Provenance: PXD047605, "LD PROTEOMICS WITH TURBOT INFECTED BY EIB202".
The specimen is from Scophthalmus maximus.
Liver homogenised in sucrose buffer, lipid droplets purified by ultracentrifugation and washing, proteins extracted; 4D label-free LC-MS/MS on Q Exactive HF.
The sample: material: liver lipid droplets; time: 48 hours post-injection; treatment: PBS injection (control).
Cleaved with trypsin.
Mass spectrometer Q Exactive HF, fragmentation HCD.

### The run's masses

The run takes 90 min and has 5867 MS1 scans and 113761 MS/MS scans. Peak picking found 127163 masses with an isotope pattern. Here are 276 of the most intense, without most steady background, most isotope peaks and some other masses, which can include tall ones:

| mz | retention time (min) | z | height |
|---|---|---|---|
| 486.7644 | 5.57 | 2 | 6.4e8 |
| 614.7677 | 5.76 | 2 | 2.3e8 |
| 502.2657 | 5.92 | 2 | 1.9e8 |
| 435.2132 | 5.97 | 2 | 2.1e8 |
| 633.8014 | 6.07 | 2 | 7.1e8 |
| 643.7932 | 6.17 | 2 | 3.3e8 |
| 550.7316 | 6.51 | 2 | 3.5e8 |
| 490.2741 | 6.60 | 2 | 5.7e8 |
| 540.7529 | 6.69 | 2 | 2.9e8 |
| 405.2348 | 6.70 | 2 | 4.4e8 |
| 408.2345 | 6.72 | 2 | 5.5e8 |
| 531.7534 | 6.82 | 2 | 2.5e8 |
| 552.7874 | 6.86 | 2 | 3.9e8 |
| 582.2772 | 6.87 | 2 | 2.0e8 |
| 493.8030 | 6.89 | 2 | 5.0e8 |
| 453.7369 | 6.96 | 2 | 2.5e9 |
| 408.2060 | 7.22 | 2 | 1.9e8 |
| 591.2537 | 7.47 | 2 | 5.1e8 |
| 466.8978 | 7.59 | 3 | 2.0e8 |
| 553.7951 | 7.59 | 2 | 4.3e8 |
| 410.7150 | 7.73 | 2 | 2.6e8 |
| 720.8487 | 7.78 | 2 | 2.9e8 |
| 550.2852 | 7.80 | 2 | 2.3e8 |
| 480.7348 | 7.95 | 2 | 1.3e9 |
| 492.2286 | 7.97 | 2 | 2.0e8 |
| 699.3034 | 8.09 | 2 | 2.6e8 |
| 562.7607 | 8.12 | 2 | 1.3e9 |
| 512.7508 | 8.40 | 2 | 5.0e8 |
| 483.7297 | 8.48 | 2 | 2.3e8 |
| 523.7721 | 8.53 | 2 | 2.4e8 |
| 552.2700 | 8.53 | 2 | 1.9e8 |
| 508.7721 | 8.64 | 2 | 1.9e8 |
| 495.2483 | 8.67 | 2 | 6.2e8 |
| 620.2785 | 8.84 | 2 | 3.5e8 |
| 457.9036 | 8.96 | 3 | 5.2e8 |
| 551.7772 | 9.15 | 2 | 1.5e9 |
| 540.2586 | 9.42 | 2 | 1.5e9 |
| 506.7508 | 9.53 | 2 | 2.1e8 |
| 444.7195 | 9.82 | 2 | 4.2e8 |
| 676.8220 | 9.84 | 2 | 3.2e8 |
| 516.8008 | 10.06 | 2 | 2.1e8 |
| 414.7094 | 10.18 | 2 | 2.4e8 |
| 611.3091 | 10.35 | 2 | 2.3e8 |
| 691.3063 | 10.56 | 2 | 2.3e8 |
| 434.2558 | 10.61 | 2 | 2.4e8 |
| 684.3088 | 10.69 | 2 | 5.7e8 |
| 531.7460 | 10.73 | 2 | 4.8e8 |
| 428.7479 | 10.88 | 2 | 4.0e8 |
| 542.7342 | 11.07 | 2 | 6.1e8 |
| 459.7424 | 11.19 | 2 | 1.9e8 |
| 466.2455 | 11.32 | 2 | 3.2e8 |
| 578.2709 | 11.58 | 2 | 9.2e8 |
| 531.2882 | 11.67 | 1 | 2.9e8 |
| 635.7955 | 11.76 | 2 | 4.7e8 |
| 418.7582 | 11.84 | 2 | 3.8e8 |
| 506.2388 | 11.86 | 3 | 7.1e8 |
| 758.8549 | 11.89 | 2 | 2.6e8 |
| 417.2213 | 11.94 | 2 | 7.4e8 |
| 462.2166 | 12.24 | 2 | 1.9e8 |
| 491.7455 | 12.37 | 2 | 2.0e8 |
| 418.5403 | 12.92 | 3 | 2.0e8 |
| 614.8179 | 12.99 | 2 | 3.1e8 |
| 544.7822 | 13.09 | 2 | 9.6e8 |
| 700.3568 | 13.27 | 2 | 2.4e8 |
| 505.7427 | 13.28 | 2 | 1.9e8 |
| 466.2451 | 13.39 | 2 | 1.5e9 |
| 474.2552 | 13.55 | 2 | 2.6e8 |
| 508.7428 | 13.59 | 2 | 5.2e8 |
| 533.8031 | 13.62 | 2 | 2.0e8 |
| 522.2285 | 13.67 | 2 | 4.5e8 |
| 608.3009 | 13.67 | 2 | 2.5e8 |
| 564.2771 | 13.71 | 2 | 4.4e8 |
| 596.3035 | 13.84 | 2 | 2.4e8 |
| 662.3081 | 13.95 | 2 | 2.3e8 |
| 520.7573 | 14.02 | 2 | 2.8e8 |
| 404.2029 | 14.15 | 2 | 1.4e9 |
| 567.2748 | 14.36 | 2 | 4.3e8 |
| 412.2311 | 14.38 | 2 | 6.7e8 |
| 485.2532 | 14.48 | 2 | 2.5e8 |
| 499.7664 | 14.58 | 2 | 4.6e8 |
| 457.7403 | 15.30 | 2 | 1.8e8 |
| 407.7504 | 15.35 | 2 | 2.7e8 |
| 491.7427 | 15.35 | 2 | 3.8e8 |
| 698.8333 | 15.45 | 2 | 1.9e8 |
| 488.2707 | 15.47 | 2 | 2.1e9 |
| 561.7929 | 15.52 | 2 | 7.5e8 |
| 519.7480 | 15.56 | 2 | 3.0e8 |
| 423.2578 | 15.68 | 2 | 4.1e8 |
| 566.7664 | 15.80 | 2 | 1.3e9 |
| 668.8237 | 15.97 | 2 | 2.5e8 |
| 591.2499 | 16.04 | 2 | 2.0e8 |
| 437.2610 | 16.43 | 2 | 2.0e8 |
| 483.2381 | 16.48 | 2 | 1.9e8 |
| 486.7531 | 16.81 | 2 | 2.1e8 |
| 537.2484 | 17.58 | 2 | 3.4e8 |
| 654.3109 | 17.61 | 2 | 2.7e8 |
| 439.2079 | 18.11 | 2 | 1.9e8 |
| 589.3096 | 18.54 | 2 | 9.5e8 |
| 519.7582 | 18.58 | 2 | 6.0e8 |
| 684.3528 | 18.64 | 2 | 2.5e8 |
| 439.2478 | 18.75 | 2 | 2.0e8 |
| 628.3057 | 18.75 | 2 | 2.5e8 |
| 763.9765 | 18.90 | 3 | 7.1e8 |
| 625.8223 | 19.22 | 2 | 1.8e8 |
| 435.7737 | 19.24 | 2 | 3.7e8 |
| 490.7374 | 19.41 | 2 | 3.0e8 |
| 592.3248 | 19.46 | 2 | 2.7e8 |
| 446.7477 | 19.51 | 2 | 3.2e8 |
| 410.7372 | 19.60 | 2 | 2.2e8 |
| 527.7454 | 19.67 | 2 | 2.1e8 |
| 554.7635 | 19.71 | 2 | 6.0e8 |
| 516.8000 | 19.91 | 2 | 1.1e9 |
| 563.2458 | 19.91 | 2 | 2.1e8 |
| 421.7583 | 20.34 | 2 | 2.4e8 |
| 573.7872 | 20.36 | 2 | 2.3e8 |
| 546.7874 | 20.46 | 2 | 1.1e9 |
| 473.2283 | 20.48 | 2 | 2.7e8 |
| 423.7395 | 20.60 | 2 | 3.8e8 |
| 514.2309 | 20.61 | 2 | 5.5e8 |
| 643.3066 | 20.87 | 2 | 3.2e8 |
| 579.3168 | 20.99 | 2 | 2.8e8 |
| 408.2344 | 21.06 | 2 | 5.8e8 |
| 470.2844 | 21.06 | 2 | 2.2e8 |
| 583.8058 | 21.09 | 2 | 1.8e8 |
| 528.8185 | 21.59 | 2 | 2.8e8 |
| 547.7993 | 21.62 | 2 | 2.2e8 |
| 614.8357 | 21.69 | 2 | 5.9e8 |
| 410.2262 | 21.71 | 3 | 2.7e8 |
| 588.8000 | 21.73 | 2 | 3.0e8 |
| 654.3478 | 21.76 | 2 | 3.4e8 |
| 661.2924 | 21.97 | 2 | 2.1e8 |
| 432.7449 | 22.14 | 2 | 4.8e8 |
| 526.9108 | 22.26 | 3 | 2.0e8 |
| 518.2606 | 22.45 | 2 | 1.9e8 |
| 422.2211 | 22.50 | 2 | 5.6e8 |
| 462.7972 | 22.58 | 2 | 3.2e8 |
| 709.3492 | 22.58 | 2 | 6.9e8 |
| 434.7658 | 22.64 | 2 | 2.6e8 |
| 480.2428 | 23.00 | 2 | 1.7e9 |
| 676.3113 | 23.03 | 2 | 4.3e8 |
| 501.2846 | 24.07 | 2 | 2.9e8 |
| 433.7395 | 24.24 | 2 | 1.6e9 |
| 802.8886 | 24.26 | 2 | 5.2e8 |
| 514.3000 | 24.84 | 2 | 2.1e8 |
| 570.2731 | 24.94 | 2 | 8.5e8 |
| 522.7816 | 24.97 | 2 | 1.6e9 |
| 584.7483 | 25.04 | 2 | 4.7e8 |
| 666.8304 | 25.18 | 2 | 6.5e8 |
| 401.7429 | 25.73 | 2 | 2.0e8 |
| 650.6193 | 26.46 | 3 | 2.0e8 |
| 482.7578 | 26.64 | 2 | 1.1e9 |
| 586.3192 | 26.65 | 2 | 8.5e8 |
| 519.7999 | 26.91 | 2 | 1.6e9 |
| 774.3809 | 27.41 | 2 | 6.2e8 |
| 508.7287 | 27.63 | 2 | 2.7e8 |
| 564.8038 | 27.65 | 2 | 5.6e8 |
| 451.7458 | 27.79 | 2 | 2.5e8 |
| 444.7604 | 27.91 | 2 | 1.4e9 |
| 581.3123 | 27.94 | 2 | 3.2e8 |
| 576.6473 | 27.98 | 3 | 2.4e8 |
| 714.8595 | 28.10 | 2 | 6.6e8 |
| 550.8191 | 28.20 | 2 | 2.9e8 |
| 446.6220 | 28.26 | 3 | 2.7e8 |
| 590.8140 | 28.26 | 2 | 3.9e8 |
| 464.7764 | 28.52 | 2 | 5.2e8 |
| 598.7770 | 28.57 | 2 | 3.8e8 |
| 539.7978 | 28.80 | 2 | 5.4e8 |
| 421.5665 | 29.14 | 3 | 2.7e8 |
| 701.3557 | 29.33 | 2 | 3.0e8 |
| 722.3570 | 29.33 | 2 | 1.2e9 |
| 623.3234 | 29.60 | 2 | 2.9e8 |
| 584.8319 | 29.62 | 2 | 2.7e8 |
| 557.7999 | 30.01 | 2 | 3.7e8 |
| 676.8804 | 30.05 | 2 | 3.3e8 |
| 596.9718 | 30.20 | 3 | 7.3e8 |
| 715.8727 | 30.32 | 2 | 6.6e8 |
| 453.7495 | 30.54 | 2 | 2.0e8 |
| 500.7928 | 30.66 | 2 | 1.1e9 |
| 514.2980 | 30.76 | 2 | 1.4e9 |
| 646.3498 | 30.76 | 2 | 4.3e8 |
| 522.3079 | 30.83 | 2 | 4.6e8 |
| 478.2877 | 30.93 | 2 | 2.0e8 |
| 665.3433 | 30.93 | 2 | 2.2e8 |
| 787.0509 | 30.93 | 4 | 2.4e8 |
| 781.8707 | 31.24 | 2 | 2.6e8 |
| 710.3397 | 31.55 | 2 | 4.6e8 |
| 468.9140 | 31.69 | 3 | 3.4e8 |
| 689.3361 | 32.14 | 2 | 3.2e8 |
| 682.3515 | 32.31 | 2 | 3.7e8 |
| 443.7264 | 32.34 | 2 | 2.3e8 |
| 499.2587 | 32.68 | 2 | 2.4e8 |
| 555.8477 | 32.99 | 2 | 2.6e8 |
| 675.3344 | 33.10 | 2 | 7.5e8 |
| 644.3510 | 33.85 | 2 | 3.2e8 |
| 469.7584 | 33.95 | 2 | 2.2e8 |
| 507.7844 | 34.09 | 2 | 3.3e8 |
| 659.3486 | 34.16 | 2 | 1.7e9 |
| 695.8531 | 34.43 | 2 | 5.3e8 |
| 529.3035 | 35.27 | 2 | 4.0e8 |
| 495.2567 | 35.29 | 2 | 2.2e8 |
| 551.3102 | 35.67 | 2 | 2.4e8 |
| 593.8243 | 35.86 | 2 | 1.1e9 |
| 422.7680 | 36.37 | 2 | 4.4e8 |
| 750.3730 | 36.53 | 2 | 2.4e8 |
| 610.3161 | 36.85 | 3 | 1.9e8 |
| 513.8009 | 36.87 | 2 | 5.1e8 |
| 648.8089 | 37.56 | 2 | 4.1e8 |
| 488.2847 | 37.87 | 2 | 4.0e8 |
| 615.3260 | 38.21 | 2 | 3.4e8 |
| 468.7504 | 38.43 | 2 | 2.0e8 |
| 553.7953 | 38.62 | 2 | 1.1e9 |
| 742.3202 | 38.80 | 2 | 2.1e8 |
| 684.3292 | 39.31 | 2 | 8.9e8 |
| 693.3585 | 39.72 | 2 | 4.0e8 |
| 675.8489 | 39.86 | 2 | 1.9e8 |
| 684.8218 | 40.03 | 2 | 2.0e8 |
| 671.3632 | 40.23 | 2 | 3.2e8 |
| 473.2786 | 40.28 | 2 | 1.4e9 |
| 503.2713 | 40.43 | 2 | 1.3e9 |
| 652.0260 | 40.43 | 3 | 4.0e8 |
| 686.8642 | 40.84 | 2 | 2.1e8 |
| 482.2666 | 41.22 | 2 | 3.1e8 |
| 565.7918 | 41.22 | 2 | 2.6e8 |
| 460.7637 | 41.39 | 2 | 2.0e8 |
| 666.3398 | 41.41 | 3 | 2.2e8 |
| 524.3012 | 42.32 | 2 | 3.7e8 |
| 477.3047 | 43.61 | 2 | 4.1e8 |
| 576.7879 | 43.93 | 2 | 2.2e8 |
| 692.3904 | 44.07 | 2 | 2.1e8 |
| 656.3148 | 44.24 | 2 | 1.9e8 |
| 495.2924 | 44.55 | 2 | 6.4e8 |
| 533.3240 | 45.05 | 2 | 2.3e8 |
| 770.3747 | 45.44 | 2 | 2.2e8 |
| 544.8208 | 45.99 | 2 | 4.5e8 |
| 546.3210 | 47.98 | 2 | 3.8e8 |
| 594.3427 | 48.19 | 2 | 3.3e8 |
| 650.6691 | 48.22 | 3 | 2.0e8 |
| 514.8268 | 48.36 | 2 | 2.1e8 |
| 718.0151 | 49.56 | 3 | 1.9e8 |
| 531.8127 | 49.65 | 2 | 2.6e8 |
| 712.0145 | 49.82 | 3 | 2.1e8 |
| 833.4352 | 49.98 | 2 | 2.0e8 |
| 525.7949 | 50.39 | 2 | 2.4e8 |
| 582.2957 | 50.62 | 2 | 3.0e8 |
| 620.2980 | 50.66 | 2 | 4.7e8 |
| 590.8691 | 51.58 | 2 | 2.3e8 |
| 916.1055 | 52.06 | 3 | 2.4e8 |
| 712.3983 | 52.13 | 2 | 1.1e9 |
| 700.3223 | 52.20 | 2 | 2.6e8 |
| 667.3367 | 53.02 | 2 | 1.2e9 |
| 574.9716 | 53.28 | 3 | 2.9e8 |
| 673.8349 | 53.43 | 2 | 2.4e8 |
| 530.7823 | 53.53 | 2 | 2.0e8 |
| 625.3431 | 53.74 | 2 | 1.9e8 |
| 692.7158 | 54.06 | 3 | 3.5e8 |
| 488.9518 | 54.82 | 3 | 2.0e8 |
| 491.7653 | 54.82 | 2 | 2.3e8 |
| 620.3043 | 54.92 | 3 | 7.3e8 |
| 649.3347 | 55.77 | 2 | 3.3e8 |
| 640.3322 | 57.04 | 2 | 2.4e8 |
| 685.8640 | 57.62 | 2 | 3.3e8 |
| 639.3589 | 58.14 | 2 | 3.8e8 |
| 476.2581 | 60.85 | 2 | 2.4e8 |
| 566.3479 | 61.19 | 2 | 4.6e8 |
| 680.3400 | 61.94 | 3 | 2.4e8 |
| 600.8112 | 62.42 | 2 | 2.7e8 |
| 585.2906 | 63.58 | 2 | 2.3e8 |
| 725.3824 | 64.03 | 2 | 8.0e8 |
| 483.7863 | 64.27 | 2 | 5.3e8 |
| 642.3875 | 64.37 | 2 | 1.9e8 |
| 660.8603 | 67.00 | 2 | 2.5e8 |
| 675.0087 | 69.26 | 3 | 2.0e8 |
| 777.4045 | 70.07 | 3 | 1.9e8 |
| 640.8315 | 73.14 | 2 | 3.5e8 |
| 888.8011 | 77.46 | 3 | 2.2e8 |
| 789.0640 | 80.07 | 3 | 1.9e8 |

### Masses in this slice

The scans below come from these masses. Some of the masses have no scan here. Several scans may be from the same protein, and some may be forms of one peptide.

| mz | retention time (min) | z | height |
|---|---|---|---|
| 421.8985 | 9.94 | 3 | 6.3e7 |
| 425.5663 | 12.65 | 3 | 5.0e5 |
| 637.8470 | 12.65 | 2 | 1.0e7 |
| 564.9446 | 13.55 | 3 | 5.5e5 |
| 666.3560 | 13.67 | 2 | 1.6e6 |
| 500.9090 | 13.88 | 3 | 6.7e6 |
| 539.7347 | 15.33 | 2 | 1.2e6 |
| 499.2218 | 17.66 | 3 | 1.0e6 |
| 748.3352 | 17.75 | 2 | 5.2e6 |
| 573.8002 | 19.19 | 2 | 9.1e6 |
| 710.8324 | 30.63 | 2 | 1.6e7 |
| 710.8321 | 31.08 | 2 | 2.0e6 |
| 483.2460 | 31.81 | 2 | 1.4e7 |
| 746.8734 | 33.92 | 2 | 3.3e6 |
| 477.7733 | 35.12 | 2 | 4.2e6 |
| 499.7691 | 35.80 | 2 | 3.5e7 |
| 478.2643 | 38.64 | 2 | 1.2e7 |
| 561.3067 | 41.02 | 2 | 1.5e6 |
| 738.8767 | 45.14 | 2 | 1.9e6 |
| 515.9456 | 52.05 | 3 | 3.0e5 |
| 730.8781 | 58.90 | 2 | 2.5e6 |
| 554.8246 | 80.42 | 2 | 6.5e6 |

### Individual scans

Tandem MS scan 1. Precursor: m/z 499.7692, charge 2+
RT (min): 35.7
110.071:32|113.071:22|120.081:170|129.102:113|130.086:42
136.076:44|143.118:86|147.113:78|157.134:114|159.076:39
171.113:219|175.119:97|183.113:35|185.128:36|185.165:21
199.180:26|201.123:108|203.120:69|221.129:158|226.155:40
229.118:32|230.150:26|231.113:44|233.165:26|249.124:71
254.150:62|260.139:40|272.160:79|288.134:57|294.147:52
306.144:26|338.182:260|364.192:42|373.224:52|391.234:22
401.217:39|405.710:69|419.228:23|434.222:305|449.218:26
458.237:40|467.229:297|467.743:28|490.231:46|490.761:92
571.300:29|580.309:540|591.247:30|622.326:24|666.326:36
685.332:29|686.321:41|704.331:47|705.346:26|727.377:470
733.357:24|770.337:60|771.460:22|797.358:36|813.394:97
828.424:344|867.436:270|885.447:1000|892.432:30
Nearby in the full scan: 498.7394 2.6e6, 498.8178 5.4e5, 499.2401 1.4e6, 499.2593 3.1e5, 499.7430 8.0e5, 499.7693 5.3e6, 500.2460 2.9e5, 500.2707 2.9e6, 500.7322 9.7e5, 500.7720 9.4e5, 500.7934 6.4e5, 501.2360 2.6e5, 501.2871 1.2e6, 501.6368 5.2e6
Annotated peaks:
175.119 → y1 +R
338.182 → y2 +Y
467.229 → y3 +E
580.309 → y4 +L
727.377 → y5 +F
364.192 → y5^2+
828.424 → y6 +T
885.447 → y7 +G
171.113 → b2 +IG
272.160 → b3 +T
419.228 → b4 +F
449.218 → y3-H2O
405.710 → y6-H2O^2+
867.436 → y7-H2O
434.222 → y7-H2O^2+
254.150 → b3-H2O
401.217 → b4-H2O
143.118 → a2
391.234 → a4
490.761 → precursor-H2O^2+
159.076 → int. GT
221.129 → int. TF-CO
231.113 → int. TF-H2O
249.124 → int. TF
288.134 → int. GTF-H2O
306.144 → int. GTF
120.081 → imm F
136.076 → imm Y
Best hit: IGTFLEYR - 99%

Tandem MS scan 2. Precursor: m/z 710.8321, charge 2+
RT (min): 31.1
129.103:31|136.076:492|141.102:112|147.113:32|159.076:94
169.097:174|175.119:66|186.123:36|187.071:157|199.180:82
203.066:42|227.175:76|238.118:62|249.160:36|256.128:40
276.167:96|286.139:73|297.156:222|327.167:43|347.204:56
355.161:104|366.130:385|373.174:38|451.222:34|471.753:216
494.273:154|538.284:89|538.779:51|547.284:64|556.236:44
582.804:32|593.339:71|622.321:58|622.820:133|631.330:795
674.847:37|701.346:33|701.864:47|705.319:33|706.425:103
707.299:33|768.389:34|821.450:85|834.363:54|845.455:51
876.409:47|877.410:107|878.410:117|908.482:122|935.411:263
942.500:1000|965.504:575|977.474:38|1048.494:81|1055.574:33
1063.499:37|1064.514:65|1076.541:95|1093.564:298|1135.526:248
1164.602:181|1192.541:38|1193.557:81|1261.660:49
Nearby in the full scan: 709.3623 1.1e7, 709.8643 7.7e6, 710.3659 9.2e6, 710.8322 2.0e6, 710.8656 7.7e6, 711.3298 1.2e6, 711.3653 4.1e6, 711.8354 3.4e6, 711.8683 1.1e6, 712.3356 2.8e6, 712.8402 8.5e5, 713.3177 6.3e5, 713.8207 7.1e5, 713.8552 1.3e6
Annotated peaks:
147.113 → y1 +K
705.319 → y5
834.363 → y6 +E
935.411 → y7 +T
1048.494 → y8 +I
1135.526 → y9 +S
187.071 → b2 +DA
286.139 → b3 +V
373.174 → b4 +S
129.103 → y1-H2O
355.161 → b4-H2O
159.076 → a2
Best hit: DAVSITEDEQWK - 90%

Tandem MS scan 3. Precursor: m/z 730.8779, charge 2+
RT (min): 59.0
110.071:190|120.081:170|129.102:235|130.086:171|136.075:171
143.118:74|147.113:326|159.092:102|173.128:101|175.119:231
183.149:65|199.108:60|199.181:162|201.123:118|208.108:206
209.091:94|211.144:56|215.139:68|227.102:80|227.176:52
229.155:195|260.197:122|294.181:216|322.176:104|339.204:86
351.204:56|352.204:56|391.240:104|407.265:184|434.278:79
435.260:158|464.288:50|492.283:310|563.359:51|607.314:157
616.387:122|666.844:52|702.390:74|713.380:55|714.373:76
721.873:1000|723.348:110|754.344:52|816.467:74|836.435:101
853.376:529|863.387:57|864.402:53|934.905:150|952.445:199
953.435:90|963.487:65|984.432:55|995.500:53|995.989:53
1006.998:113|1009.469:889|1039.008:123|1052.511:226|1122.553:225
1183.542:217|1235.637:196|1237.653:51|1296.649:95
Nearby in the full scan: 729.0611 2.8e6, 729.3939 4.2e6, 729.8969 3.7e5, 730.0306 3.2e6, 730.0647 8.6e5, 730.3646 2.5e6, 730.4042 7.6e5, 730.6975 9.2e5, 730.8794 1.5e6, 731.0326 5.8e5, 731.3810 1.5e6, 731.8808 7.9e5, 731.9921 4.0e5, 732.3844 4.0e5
Annotated peaks:
147.113 → y1 +K
260.197 → y2 +I
391.240 → y3 +M
607.314 → y5 +TD
853.376 → y7 +MD
952.445 → y8 +V
1009.469 → y9 +G
1122.553 → y10 +L
1235.637 → y11 +L
666.844 → y12^2+ +P
339.204 → b3 +QPL
129.102 → y1-H2O
130.086 → y1-NH3
208.108 → b2-H2O
209.091 → b2-NH3
322.176 → b3-NH3
434.278 → b4-H2O
435.260 → b4-NH3
492.283 → b5-NH3
836.435 → b8-H2O
1052.511 → b10-H2O
1183.542 → b11-H2O
1296.649 → b12-H2O
721.873 → precursor-H2O^2+
183.149 → int. PL-CO
199.181 → int. LL-CO
211.144 → int. PL
227.176 → int. LL
Best hit: QPLLGVMDTDMIK - 99%

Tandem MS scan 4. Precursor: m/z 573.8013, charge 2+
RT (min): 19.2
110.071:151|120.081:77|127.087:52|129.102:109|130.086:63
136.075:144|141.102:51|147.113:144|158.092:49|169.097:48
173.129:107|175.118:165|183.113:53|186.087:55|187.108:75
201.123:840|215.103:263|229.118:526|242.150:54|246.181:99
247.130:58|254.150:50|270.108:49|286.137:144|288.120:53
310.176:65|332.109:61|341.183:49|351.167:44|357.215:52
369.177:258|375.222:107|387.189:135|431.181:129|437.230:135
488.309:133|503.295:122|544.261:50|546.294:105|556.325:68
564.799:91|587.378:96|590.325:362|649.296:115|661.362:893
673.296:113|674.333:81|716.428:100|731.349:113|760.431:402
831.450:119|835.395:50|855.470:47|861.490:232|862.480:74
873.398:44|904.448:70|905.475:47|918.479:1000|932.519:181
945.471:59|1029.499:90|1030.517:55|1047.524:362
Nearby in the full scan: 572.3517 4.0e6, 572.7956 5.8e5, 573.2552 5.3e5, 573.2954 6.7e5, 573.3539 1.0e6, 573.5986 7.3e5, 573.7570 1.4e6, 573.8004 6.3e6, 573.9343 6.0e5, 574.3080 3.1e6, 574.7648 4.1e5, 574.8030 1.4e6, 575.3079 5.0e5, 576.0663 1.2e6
Annotated peaks:
147.113 → y1 +K
246.181 → y2 +V
375.222 → y3 +E
488.309 → y4 +I
587.378 → y5 +V
716.428 → y6 +E
831.450 → y7 +D
918.479 → y8 +S
1047.524 → y9 +E
229.118 → b2 +VE
431.181 → b4 +SD
129.102 → y1-H2O
130.086 → y1-NH3
357.215 → y3-H2O
1029.499 → y9-H2O
201.123 → a2
564.799 → precursor-H2O^2+
332.109 → int. ESD
Best hit: VESDEVIEVK - 99%
Probable second peptide in the scan: VDATVASGLASR (2+, m/z 573.81): y1 175.118, b2 215.103, b4 387.189, y5 503.295, y6 590.325, y7 661.362, y8 760.431, y10 932.519

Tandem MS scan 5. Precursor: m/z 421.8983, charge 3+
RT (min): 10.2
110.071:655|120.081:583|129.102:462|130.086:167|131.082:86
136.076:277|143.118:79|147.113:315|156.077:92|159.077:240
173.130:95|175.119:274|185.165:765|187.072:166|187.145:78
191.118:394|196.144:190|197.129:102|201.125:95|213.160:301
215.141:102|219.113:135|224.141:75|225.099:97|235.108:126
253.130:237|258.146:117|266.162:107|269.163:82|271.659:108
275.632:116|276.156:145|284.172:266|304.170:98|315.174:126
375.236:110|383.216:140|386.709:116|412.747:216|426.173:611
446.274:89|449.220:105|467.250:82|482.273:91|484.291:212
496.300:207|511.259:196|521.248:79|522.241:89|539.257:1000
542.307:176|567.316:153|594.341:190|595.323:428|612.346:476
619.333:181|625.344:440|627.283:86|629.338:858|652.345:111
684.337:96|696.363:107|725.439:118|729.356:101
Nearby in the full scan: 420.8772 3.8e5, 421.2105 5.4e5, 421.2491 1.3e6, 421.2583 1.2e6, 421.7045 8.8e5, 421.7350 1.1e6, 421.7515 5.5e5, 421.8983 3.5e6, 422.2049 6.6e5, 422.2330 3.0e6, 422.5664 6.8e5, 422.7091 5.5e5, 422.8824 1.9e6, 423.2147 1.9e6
Annotated peaks:
147.113 → y1 +K
284.172 → y2 +H
484.291 → y4 +SL
612.346 → y5 +Q
725.439 → y6 +I
225.099 → b2 +HS
426.173 → b4 +SN
539.257 → b5 +L
652.345 → b6 +I
129.102 → y1-H2O
130.086 → y1-NH3
266.162 → y2-H2O
594.341 → y5-H2O
595.323 → y5-NH3
521.248 → b5-H2O
522.241 → b5-NH3
511.259 → a5
110.071 → imm H
Best hit: HSSNLIQSLHK - 99%

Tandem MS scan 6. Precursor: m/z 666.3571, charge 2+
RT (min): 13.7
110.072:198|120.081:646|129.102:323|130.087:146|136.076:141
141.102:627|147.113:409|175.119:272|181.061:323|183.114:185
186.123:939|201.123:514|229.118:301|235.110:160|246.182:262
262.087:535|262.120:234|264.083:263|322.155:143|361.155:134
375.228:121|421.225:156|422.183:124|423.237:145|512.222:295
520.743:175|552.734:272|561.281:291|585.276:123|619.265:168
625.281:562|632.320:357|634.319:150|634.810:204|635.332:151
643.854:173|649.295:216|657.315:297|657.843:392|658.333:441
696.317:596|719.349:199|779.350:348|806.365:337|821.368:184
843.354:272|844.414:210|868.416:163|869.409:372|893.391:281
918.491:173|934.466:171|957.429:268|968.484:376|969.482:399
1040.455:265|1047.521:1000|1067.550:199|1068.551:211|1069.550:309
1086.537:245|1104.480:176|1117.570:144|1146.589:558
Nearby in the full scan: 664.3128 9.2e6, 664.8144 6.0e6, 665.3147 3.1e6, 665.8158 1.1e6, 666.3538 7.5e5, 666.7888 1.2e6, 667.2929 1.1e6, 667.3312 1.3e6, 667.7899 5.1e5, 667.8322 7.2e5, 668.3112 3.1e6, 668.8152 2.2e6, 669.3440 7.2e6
Relative to scan 4, the neutral mass is about 185.11 Da heavier. The peaks in common include that scan's y1, y2, y3, y8 and y9.
Annotated peaks:
147.113 → y1 +K
246.182 → y2 +V
375.228 → y3 +E
918.491 → y8
1047.521 → y9 +E
1146.589 → y10 +V
844.414 → b7
1086.537 → b9 +IE
129.102 → y1-H2O
130.087 → y1-NH3
657.843 → precursor-NH3^2+
Best hit: K(+57.02)VESDEVIEVK - 50%; else (+57.02)-KVESDEVIEVK - 40%
Too few site-determining ions to place the modification firmly.

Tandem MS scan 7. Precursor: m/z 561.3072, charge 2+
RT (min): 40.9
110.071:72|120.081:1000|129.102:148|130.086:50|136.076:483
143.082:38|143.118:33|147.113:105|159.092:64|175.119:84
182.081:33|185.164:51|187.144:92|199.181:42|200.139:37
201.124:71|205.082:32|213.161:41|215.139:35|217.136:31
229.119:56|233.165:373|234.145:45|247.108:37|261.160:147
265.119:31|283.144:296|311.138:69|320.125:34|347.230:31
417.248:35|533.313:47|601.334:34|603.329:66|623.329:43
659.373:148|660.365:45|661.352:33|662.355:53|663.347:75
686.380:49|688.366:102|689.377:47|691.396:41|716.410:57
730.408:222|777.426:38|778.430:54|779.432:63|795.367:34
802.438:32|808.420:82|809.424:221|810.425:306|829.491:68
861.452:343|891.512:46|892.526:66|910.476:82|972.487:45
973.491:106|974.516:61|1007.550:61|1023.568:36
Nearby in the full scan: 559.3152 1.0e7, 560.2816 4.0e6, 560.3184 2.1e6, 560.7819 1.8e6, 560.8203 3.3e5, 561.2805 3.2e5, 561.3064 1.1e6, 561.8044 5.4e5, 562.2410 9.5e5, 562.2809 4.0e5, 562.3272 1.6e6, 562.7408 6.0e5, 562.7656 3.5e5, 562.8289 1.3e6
Annotated peaks:
147.113 → y1 +K
974.516 → y8
261.160 → b2 +FL
861.452 → b7
129.102 → y1-H2O
130.086 → y1-NH3
233.165 → a2
120.081 → imm F
Best hit: FLC(+57.02)LDVINK - 30%; else EYILWAAQK - 5%; else anything else - 65%
Different peptides fit this precursor.

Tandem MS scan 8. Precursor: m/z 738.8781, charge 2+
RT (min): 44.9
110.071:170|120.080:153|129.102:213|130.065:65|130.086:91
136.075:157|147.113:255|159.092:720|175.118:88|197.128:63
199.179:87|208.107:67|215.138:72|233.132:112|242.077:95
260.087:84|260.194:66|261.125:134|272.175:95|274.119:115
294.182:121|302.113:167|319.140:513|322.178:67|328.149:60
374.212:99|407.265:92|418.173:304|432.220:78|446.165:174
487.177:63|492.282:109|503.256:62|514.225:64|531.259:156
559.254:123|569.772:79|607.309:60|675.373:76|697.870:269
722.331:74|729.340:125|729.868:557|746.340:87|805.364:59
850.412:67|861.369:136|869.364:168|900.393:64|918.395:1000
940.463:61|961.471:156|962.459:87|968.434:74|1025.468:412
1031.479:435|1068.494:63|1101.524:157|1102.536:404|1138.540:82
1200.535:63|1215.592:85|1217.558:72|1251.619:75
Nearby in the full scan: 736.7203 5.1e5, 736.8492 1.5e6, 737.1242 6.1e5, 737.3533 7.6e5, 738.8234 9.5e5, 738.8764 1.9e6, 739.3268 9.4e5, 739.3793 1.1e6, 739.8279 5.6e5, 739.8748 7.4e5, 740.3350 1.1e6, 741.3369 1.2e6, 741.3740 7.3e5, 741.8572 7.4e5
Against scan 3, this peptide measures about 16.00 Da heavier. Recurring here: scan 3's y1, y2 and y5. Moved by the same mass: that scan's y7 to 869.364, y8 to 968.434, y9 to 1025.468, y10 to 1138.540, y11 to 1251.619.
Annotated peaks:
147.113 → y1 +K
260.194 → y2 +I
607.309 → y5 +TDM
722.331 → y6 +D
869.364 → y7 +M(+15.99)
968.434 → y8 +V
1025.468 → y9 +G
1138.540 → y10 +L
569.772 → y10^2+
1251.619 → y11 +L
1217.558 → b11
129.102 → y1-H2O
130.086 → y1-NH3
374.212 → y3-NH3
805.364 → y7-CH4SO
208.107 → b2-H2O
322.178 → b3-NH3
492.282 → b5-NH3
1068.494 → b10-H2O
729.868 → precursor-H2O^2+
Best hit: QPLLGVM(+15.99)DTDMIK - 99%

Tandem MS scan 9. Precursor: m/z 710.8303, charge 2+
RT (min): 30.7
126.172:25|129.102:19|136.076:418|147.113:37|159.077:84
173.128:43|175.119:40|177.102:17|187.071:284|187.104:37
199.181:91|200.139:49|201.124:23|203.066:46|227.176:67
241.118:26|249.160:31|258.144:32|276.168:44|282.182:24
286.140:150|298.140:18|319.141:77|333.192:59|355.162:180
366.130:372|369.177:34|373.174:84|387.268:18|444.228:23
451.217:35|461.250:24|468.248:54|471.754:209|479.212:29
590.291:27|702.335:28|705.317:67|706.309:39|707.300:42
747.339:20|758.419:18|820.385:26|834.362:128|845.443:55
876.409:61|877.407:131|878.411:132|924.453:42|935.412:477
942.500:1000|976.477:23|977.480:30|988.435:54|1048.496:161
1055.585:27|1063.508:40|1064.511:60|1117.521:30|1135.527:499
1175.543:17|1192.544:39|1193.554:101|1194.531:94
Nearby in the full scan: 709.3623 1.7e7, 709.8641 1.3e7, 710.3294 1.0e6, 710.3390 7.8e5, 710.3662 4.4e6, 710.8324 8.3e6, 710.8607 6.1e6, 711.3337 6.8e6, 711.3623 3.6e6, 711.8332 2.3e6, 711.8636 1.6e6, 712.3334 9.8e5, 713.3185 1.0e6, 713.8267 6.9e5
The same precursor as scan 2 and at about the same time. Recurring here: scan 2's b3, b4, y1, y5, y6, y7, y8 and y9.
Annotated peaks:
147.113 → y1 +K
333.192 → y2 +W
461.250 → y3 +Q
590.291 → y4 +E
705.317 → y5 +D
834.362 → y6 +E
935.412 → y7 +T
1048.496 → y8 +I
1135.527 → y9 +S
187.071 → b2 +DA
286.140 → b3 +V
373.174 → b4 +S
129.102 → y1-H2O
444.228 → y3-NH3
1117.521 → y9-H2O
355.162 → b4-H2O
468.248 → b5-H2O
159.077 → a2
258.144 → a3
Best hit: DAVSITEDEQWK - 99%
Probable second peptide in the scan: SDYIPSQQDVLR (2+, m/z 710.86): y1 175.119, b2 203.066, b3 366.130, b4 479.212, y6 758.419, y7 845.443, y8 942.500, y9 1055.585

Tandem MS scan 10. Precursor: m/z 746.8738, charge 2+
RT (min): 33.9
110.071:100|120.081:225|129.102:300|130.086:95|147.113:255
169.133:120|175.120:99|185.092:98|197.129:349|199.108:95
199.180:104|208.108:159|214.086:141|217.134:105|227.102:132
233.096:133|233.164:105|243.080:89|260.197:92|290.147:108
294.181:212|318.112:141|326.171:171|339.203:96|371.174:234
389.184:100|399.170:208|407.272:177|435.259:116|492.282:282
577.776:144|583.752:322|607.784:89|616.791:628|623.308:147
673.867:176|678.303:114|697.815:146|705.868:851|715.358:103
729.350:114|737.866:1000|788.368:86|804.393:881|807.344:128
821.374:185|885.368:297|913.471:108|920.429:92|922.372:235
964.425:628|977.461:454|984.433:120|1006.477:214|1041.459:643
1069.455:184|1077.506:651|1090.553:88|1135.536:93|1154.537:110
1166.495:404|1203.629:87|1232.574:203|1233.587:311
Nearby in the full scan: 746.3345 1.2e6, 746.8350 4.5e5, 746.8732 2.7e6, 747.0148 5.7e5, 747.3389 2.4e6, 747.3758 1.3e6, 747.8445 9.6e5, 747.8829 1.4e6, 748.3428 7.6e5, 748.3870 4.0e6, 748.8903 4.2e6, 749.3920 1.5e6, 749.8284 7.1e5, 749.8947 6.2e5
Compared with scan 8, this peptide measures about 15.99 Da heavier. The peaks in common include scan 8's y1 and y2. Shifted by that mass: that scan's y5 to 623.308, y7 to 885.368, y8 to 984.433, y9 to 1041.459, y10 to 1154.537.
Annotated peaks:
147.113 → y1 +K
260.197 → y2 +I
623.308 → y5 +TDM(+15.99)
885.368 → y7 +M(+15.99)D
984.433 → y8 +V
1041.459 → y9 +G
1154.537 → y10 +L
577.776 → y10^2+
339.203 → b3 +QPL
129.102 → y1-H2O
130.086 → y1-NH3
821.374 → y7-CH4SO
977.461 → y9-CH4SO
1203.629 → y11-CH4SO
208.108 → b2-H2O
435.259 → b4-NH3
492.282 → b5-NH3
737.866 → precursor-H2O^2+
Best hit: QPLLGVM(+15.99)DTDM(+15.99)IK - 99%
Probable second peptide in the scan: EMGVLC(+57.02)PTGC(+57.02)ELK (2+, m/z 747.34): b3 318.112, y7 804.393, y8 964.425, y9 1077.506

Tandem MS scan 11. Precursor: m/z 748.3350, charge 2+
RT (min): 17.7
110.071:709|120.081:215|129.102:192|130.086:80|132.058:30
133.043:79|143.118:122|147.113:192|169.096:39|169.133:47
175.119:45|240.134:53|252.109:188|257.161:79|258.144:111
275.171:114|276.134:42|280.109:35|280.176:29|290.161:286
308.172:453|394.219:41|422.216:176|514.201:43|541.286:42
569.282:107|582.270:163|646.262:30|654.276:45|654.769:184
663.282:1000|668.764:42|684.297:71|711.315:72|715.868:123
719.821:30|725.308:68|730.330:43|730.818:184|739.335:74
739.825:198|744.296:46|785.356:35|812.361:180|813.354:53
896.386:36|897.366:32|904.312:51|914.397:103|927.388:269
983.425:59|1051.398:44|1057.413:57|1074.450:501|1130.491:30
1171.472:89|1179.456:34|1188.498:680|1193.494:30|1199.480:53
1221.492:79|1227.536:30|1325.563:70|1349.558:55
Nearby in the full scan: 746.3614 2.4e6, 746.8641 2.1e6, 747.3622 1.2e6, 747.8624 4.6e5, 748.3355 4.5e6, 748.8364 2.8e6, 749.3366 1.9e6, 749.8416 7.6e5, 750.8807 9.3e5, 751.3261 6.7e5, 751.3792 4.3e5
Annotated peaks:
147.113 → y1 +K
275.171 → y2 +Q
582.270 → y4 +C(+57.02)F
711.315 → y5 +E
812.361 → y6 +T
927.388 → y7 +D
1188.498 → y9 +NF
1325.563 → y10 +H
663.282 → y10^2+
719.821 → y11^2+ +I
308.172 → b3 +GIH
422.216 → b4 +N
569.282 → b5 +F
785.356 → b7 +DT
914.397 → b8 +E
1221.492 → b10 +C(+57.02)F
1349.558 → b11 +Q
129.102 → y1-H2O
130.086 → y1-NH3
257.161 → y2-H2O
258.144 → y2-NH3
1171.472 → y9-NH3
654.276 → y10-H2O^2+
654.769 → y10-NH3^2+
290.161 → b3-H2O
896.386 → b8-H2O
897.366 → b8-NH3
1057.413 → b9-NH3
143.118 → a2
280.176 → a3
394.219 → a4
541.286 → a5
739.335 → precursor-H2O^2+
739.825 → precursor-NH3^2+
252.109 → int. HN
276.134 → int. FQ
514.201 → int. HNFD
110.071 → imm H
120.081 → imm F
133.043 → imm C(cam)
Best hit: GIHNFDTEC(+57.02)FQK - 99%

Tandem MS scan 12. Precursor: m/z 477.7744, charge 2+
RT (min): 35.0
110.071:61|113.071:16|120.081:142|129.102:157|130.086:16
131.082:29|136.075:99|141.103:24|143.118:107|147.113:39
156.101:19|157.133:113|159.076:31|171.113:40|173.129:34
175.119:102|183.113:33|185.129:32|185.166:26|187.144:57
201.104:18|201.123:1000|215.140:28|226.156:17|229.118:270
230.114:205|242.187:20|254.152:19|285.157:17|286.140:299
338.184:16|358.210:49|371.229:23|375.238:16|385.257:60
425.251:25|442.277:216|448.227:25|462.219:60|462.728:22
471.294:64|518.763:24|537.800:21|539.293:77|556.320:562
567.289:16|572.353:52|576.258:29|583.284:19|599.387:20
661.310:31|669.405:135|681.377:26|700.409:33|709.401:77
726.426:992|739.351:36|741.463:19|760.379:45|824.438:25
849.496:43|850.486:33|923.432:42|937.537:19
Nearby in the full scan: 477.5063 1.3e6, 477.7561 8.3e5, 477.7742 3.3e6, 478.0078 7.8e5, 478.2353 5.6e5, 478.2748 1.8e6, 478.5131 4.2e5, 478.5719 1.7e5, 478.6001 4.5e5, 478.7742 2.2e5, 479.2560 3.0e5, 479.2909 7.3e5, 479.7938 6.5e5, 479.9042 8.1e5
Annotated peaks:
175.119 → y1 +R
385.257 → y3 +PL
442.277 → y4 +G
556.320 → y5 +N
669.405 → y6 +L
726.426 → y7 +G
229.118 → b2 +DL
286.140 → b3 +G
425.251 → y4-NH3
539.293 → y5-NH3
709.401 → y7-NH3
201.123 → a2
143.118 → int. LG-CO
171.113 → int. LG
285.157 → int. GLN
Best hit: DLGLNGPLR - 99%

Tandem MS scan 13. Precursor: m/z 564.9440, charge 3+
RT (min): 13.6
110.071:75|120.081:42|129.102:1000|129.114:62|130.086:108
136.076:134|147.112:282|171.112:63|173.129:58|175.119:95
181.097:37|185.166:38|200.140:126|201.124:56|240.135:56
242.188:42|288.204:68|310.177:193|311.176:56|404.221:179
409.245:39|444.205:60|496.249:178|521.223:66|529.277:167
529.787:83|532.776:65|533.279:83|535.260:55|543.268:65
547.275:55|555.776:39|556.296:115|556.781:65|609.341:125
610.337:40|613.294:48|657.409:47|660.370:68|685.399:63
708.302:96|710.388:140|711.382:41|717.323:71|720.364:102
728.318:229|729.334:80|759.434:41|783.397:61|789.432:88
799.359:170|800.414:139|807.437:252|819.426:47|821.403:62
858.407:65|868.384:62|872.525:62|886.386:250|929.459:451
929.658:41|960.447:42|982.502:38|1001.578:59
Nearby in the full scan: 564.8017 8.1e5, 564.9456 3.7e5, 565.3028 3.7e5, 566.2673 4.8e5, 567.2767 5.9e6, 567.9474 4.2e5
Annotated peaks:
175.119 → y1 +R
496.249 → y4 +SAY
609.341 → y5 +L
710.388 → y6 +T
807.437 → y7 +P
404.221 → y7^2+
613.294 → b5
728.318 → b6 +D
799.359 → b7 +A
886.386 → b8 +S
789.432 → y7-H2O
868.384 → b8-H2O
129.114 → a1
136.076 → imm Y
Best hit: RPEETDASPTLSAYR - 99%

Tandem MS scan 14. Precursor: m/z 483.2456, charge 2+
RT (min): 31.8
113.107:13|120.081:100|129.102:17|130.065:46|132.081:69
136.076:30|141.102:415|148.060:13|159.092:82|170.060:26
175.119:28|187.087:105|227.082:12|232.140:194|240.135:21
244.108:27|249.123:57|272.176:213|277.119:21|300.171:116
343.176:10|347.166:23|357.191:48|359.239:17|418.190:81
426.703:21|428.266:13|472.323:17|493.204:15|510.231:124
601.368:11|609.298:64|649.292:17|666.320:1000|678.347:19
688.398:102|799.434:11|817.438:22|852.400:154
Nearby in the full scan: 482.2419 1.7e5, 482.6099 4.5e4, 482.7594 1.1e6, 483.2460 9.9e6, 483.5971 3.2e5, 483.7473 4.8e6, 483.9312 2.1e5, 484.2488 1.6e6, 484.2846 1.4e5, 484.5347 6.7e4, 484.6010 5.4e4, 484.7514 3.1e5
Annotated peaks:
175.119 → y1 +R
232.140 → y2 +G
347.166 → y3 +D
510.231 → y4 +Y
609.298 → y5 +V
666.320 → y6 +G
852.400 → y7 +W
426.703 → y7^2+
300.171 → b2 +LW
357.191 → b3 +G
493.204 → y4-NH3
649.292 → y6-NH3
418.190 → y7-NH3^2+
272.176 → a2
244.108 → int. WG
343.176 → int. WGV
136.076 → imm Y
159.092 → imm W
Best hit: LWGVYDGR - 99%
Probable second peptide in the scan: FESELAIR (2+, m/z 482.76): b2 277.119, y3 359.239, y4 472.323, y5 601.368, y6 688.398, y7 817.438

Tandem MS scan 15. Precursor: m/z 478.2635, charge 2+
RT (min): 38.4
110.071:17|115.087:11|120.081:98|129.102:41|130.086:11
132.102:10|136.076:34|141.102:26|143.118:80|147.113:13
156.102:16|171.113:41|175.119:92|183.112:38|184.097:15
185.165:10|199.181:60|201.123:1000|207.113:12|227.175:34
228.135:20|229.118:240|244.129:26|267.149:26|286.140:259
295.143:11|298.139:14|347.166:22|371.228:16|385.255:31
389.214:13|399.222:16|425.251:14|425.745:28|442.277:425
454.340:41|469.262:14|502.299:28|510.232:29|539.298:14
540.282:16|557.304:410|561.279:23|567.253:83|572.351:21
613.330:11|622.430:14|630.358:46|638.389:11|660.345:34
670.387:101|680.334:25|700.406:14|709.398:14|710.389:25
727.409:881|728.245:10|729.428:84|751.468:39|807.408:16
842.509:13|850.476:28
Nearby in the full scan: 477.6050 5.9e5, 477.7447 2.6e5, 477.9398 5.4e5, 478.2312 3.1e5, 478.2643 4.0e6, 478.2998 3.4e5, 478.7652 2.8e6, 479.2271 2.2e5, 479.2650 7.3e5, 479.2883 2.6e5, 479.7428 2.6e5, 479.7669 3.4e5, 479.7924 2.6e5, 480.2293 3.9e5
Compared with scan 12, this peptide measures about 0.98 Da heavier. The peaks in common include scan 12's b2, b3, y1, y3 and y4. Moved by the same mass: scan 12's y5 to 557.304, y6 to 670.387, y7 to 727.409.
Annotated peaks:
175.119 → y1 +R
385.255 → y3 +PL
442.277 → y4 +G
557.304 → y5 +N(+0.98)
670.387 → y6 +L
727.409 → y7 +G
229.118 → b2 +DL
286.140 → b3 +G
399.222 → b4 +L
425.251 → y4-NH3
540.282 → y5-NH3
710.389 → y7-NH3
201.123 → a2
371.228 → a4
469.262 → precursor-H2O^2+
143.118 → int. LG-CO
171.113 → int. LG
Best hit: DLGLN(+0.98)GPLR - 99%

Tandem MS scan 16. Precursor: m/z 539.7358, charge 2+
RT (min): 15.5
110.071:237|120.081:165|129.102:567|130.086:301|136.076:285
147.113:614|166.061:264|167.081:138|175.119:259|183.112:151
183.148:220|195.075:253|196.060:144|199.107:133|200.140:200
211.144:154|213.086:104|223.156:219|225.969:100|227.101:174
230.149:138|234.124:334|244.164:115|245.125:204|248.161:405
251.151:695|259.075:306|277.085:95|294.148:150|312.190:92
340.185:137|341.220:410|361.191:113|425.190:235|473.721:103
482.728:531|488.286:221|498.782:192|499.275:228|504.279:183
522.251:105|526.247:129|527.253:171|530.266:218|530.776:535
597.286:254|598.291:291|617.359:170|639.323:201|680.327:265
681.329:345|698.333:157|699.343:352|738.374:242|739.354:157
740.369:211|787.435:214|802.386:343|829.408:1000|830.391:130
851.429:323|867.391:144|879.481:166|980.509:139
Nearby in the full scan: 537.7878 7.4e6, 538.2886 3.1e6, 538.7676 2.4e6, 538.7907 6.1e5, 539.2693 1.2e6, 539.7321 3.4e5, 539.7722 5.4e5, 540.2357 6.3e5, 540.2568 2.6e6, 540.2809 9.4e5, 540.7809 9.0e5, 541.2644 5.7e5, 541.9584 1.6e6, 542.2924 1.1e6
Annotated peaks:
147.113 → y1 +K
294.148 → y2 +M(+15.99)
425.190 → y3 +M
639.323 → y5 +TI
802.386 → y6 +Y
277.085 → b2 +EM(+15.99)
129.102 → y1-H2O
130.086 → y1-NH3
230.149 → y2-CH4SO
361.191 → y3-CH4SO
213.086 → b2-CH4SO
259.075 → b2-H2O
136.076 → imm Y
Best hit: EM(+15.99)YTIMM(+15.99)K - 75%; else anything else - 25%

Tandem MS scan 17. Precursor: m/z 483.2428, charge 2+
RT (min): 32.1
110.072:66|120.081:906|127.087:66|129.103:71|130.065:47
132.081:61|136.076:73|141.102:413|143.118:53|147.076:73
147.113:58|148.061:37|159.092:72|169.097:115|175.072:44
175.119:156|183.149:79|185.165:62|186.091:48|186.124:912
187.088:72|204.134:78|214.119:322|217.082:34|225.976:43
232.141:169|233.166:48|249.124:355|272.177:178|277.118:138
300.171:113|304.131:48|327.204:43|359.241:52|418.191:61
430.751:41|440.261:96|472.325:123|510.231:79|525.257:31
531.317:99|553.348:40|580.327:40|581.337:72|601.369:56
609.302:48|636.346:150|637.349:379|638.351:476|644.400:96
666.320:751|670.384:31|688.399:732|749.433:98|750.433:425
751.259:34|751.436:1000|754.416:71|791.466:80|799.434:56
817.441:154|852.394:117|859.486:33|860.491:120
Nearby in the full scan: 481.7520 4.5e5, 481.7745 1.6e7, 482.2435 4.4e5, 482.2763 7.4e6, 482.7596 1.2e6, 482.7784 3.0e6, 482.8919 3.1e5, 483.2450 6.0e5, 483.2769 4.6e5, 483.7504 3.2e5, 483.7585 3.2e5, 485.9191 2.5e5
Same precursor as scan 14 and at about the same time. Recurring here: scan 14's b2, y1, y2, y4, y5, y6 and y7.
Annotated peaks:
175.119 → y1 +R
232.141 → y2 +G
510.231 → y4 +YD
609.302 → y5 +V
666.320 → y6 +G
852.394 → y7 +W
300.171 → b2 +LW
418.191 → y7-NH3^2+
272.177 → a2
136.076 → imm Y
159.092 → imm W
Best hit: LWGVYDGR - 90%
Probable second peptide in the scan: FESELAIR (2+, m/z 482.76): b2 277.118, y3 359.241, y4 472.325, y5 601.369, y6 688.399, y7 817.441

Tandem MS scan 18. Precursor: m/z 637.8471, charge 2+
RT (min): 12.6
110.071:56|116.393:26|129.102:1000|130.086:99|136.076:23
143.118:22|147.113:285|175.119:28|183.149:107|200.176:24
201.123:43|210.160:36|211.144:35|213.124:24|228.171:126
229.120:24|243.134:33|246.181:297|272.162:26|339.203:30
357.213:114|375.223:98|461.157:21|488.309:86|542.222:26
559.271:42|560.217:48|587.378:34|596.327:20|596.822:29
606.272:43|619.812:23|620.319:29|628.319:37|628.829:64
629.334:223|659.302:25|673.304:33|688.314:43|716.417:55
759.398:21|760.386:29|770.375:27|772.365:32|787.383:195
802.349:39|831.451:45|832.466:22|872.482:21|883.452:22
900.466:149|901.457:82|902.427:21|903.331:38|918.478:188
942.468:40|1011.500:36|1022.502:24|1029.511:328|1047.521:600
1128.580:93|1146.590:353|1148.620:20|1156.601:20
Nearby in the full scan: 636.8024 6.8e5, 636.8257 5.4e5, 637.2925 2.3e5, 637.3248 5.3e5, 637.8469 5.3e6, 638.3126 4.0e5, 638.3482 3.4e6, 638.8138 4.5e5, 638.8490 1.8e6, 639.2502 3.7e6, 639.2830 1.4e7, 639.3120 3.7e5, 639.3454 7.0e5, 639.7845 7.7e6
Against scan 4, the neutral mass is about 128.09 Da heavier. Recurring here: that scan's y2, y3, y4, y5, y6, y7, y8 and y9. Moved by the same mass: scan 4's b2 to 357.213 (b3 here), b4 to 559.271 (b5 here).
Annotated peaks:
147.113 → y1 +K
246.181 → y2 +V
375.223 → y3 +E
488.309 → y4 +I
587.378 → y5 +V
716.417 → y6 +E
831.451 → y7 +D
918.478 → y8 +S
1047.521 → y9 +E
1146.590 → y10 +V
228.171 → b2 +KV
357.213 → b3 +E
559.271 → b5 +SD
688.314 → b6 +E
787.383 → b7 +V
900.466 → b8 +I
1029.511 → b9 +E
1128.580 → b10 +V
129.102 → y1-H2O
130.086 → y1-NH3
901.457 → y8-NH3
210.160 → b2-H2O
211.144 → b2-NH3
339.203 → b3-H2O
1011.500 → b9-H2O
200.176 → a2
629.334 → precursor-NH3^2+
201.123 → int. VE-CO
229.120 → int. VE
243.134 → int. IE
Best hit: KVESDEVIEVK - 99%

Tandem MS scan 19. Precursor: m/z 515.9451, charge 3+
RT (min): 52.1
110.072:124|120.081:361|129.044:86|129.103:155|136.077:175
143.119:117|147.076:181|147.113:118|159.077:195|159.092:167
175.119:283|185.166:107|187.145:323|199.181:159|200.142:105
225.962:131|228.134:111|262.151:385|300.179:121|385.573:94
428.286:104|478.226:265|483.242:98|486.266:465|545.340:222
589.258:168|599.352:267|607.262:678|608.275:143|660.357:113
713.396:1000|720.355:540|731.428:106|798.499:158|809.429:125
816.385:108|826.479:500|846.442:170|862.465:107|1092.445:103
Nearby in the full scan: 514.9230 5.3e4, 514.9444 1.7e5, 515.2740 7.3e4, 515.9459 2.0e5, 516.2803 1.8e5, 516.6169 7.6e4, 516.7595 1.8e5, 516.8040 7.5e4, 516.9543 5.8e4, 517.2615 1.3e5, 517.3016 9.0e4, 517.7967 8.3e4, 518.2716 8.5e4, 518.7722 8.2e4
Annotated peaks:
175.119 → y1 +R
262.151 → y2 +S
478.226 → y4 +TD
607.262 → y5 +E
720.355 → y6 +L
486.266 → b4
599.352 → b5 +L
300.179 → b5^2+
713.396 → b6 +N
826.479 → b7 +L
589.258 → y5-H2O
228.134 → int. LN
Best hit: RTDLLNLLETDSR - 99%

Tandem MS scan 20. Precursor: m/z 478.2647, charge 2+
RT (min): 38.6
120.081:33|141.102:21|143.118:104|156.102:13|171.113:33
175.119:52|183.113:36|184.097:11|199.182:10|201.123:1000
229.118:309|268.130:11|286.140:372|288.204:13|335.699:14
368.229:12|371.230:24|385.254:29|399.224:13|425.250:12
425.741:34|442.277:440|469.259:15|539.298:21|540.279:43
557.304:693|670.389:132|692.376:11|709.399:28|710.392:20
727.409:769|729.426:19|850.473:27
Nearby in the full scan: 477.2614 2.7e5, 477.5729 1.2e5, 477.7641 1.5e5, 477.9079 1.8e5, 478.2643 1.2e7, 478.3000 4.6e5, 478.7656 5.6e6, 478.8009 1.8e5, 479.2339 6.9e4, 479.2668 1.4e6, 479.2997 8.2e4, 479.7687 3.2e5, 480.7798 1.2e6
The same precursor as scan 15 and at about the same time. The peaks in common include that scan's b3, b4, y1, y3, y4, y5, y6 and y7.
Annotated peaks:
175.119 → y1 +R
288.204 → y2 +L
385.254 → y3 +P
442.277 → y4 +G
557.304 → y5 +N(+0.98)
670.389 → y6 +L
335.699 → y6^2+
727.409 → y7 +G
229.118 → b2 +DL
286.140 → b3 +G
399.224 → b4 +L
368.229 → y3-NH3
425.250 → y4-NH3
540.279 → y5-NH3
268.130 → b3-H2O
201.123 → a2
371.230 → a4
469.259 → precursor-H2O^2+
143.118 → int. LG-CO
171.113 → int. LG
Best hit: DLGLN(+0.98)GPLR - 99%

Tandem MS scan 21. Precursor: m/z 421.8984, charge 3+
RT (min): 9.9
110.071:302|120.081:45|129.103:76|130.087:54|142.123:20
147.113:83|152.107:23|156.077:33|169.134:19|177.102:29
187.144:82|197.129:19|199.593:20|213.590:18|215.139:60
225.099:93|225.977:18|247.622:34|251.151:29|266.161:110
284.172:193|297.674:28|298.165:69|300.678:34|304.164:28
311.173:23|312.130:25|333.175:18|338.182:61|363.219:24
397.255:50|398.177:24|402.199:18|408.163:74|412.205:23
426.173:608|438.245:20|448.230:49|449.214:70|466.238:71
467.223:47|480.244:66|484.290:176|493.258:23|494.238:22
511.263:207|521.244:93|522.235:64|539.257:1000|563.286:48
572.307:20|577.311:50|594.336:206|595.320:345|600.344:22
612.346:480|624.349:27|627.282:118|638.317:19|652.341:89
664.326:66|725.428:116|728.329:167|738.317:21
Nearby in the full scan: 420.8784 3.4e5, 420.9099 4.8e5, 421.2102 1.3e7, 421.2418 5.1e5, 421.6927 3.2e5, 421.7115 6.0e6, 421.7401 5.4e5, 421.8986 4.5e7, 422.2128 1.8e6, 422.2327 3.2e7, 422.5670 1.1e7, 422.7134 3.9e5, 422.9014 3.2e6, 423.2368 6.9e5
Same precursor as scan 5 and at about the same time. The peaks in common include scan 5's b4, b5, b6, y1, y2, y4, y5 and y6.
Annotated peaks:
147.113 → y1 +K
284.172 → y2 +H
397.255 → y3 +L
484.290 → y4 +S
612.346 → y5 +Q
725.428 → y6 +I
363.219 → y6^2+
225.099 → b2 +HS
312.130 → b3 +S
426.173 → b4 +N
213.590 → b4^2+
539.257 → b5 +L
652.341 → b6 +I
129.103 → y1-H2O
130.087 → y1-NH3
266.161 → y2-H2O
594.336 → y5-H2O
595.320 → y5-NH3
297.674 → y5-H2O^2+
298.165 → y5-NH3^2+
408.163 → b4-H2O
521.244 → b5-H2O
522.235 → b5-NH3
398.177 → a4
511.263 → a5
624.349 → a6
251.151 → int. LH
338.182 → int. SLH
402.199 → int. SSNL
466.238 → int. QSLH
110.071 → imm H
Best hit: HSSNLIQSLHK - 99%

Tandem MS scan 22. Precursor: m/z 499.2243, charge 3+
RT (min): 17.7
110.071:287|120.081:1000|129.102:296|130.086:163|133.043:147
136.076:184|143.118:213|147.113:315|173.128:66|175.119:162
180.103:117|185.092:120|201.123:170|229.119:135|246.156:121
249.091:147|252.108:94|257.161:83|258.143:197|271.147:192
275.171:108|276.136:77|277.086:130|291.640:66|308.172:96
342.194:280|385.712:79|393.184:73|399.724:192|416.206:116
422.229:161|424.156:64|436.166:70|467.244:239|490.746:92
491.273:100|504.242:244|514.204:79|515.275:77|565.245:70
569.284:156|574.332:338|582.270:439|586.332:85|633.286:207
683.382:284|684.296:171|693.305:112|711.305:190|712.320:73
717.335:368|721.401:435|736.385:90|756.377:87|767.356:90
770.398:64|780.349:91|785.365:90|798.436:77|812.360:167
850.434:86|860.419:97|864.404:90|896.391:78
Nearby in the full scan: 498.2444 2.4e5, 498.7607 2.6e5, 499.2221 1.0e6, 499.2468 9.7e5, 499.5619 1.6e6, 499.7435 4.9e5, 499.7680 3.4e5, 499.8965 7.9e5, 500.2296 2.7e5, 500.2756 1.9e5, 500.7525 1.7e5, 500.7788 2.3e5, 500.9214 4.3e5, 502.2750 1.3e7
Same neutral mass as scan 11, in a different charge state and at about the same time. The peaks in common include that scan's b3, b5, b7, y1, y2, y4, y5 and y6.
Annotated peaks:
147.113 → y1 +K
275.171 → y2 +Q
582.270 → y4 +C(+57.02)F
291.640 → y4^2+
711.305 → y5 +E
812.360 → y6 +T
308.172 → b3 +GIH
569.284 → b5 +NF
785.365 → b7 +DT
393.184 → b7^2+
129.102 → y1-H2O
130.086 → y1-NH3
257.161 → y2-H2O
258.143 → y2-NH3
565.245 → y4-NH3
693.305 → y5-H2O
767.356 → b7-H2O
896.391 → b8-H2O
143.118 → a2
436.166 → int. C(+57.02)FQ
514.204 → int. HNFD
110.071 → imm H
120.081 → imm F
133.043 → imm C(cam)
Best hit: GIHNFDTEC(+57.02)FQK - 99%

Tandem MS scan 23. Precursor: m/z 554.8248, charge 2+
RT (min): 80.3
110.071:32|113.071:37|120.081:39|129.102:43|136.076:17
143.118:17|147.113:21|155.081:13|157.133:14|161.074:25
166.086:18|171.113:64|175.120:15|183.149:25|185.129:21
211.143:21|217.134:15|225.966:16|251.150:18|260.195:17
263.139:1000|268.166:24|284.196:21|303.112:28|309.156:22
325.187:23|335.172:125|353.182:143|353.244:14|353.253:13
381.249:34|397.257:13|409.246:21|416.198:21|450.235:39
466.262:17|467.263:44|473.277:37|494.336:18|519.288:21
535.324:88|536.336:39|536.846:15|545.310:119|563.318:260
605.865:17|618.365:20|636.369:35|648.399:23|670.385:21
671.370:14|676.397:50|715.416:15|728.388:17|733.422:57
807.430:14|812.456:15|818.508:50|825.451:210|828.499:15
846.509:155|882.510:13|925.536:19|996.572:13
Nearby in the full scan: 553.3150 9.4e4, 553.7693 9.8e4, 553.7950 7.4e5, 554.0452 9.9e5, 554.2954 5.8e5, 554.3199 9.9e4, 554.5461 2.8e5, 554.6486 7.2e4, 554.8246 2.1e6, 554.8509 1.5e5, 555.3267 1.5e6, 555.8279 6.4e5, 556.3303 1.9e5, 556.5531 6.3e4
Annotated peaks:
166.086 → y1 +F
263.139 → y2 +P
473.277 → y4 +PL
671.370 → y6 +PT
825.451 → y8 +PG
171.113 → b2 +IG
284.196 → b3 +I
381.249 → b4 +P
535.324 → b6 +GP
636.369 → b7 +T
733.422 → b8 +P
846.509 → b9 +L
807.430 → y8-H2O
618.365 → b7-H2O
715.416 → b8-H2O
828.499 → b9-H2O
143.118 → a2
353.253 → a4
818.508 → a9
155.081 → int. PG
183.149 → int. IP-CO
211.143 → int. IP
268.166 → int. GIP
325.187 → int. GIPG
353.182 → int. PGPT
409.246 → int. PTPL
450.235 → int. PGPTP
563.318 → int. PGPTPL
120.081 → imm F
Best hit: IGIPGPTPLPF - 99%

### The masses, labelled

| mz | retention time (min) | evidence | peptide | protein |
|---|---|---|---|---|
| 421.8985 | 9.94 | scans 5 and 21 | HSSNLIQSLHK | Cytochrome P450 3A (A0A6A4SS12) |
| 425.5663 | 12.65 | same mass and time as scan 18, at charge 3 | KVESDEVIEVK | Cytochrome P450 3A (A0A6A4SS12) |
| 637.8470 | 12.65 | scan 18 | KVESDEVIEVK | Cytochrome P450 3A (A0A6A4SS12) |
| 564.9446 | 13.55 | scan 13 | RPEETDASPTLSAYR | casp8 |
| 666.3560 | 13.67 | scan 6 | K(+57.02)VESDEVIEVK (site uncertain) | Cytochrome P450 3A (A0A6A4SS12) |
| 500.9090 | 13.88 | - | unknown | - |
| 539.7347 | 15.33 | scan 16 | EM(+15.99)YTIMM(+15.99)K (uncertain) | Cytochrome P450 3A (A0A6A4SS12), if the peptide is right |
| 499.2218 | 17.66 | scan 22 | GIHNFDTEC(+57.02)FQK | Cytochrome P450 3A (A0A6A4SS12) |
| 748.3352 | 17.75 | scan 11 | GIHNFDTEC(+57.02)FQK | Cytochrome P450 3A (A0A6A4SS12) |
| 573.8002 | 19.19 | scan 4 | VESDEVIEVK | Cytochrome P450 3A (A0A6A4SS12) |
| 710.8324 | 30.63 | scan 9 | DAVSITEDEQWK | Cytochrome P450 3A (A0A6A4SS12) |
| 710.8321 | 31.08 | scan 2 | DAVSITEDEQWK | Cytochrome P450 3A (A0A6A4SS12) |
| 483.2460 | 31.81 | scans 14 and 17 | LWGVYDGR | Cytochrome P450 3A (A0A6A4SS12) |
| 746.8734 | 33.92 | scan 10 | QPLLGVM(+15.99)DTDM(+15.99)IK | Cytochrome P450 3A (A0A6A4SS12) |
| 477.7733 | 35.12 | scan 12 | DLGLNGPLR | Cytochrome P450 3A (A0A6A4SS12) |
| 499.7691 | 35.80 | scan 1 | IGTFLEYR | Cytochrome P450 3A (A0A6A4SS12) |
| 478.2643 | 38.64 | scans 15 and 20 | DLGLN(+0.98)GPLR | Cytochrome P450 3A (A0A6A4SS12) |
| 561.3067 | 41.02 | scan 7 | FLC(+57.02)LDVINK (only a guess) | casp8, if the peptide is right |
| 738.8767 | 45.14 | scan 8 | QPLLGVM(+15.99)DTDMIK | Cytochrome P450 3A (A0A6A4SS12) |
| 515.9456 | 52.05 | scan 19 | RTDLLNLLETDSR | casp8 |
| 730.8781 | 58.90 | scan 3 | QPLLGVMDTDMIK | Cytochrome P450 3A (A0A6A4SS12) |
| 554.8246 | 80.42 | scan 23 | IGIPGPTPLPF | Cytochrome P450 3A (A0A6A4SS12) |

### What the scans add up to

- Scans 1, 2, 3, 4, 5, 6, 8, 9, 10, 11, 12, 14, 15, 17, 18, 20, 21, 22 and 23: 10 peptides of Cytochrome P450 3A (F2P81_011519, A0A6A4SS12). These scans cover residues 56-74, 76-87, 91-111, 127-147 and 172-193 of its 529 residues. Scan 16 may belong here too.
- Scans 13 and 19: 2 peptides of Caspase-8 (casp8, A0A8D3AMV1). These scans cover residues 68-95 of its 498 residues. Scan 7 may belong here too.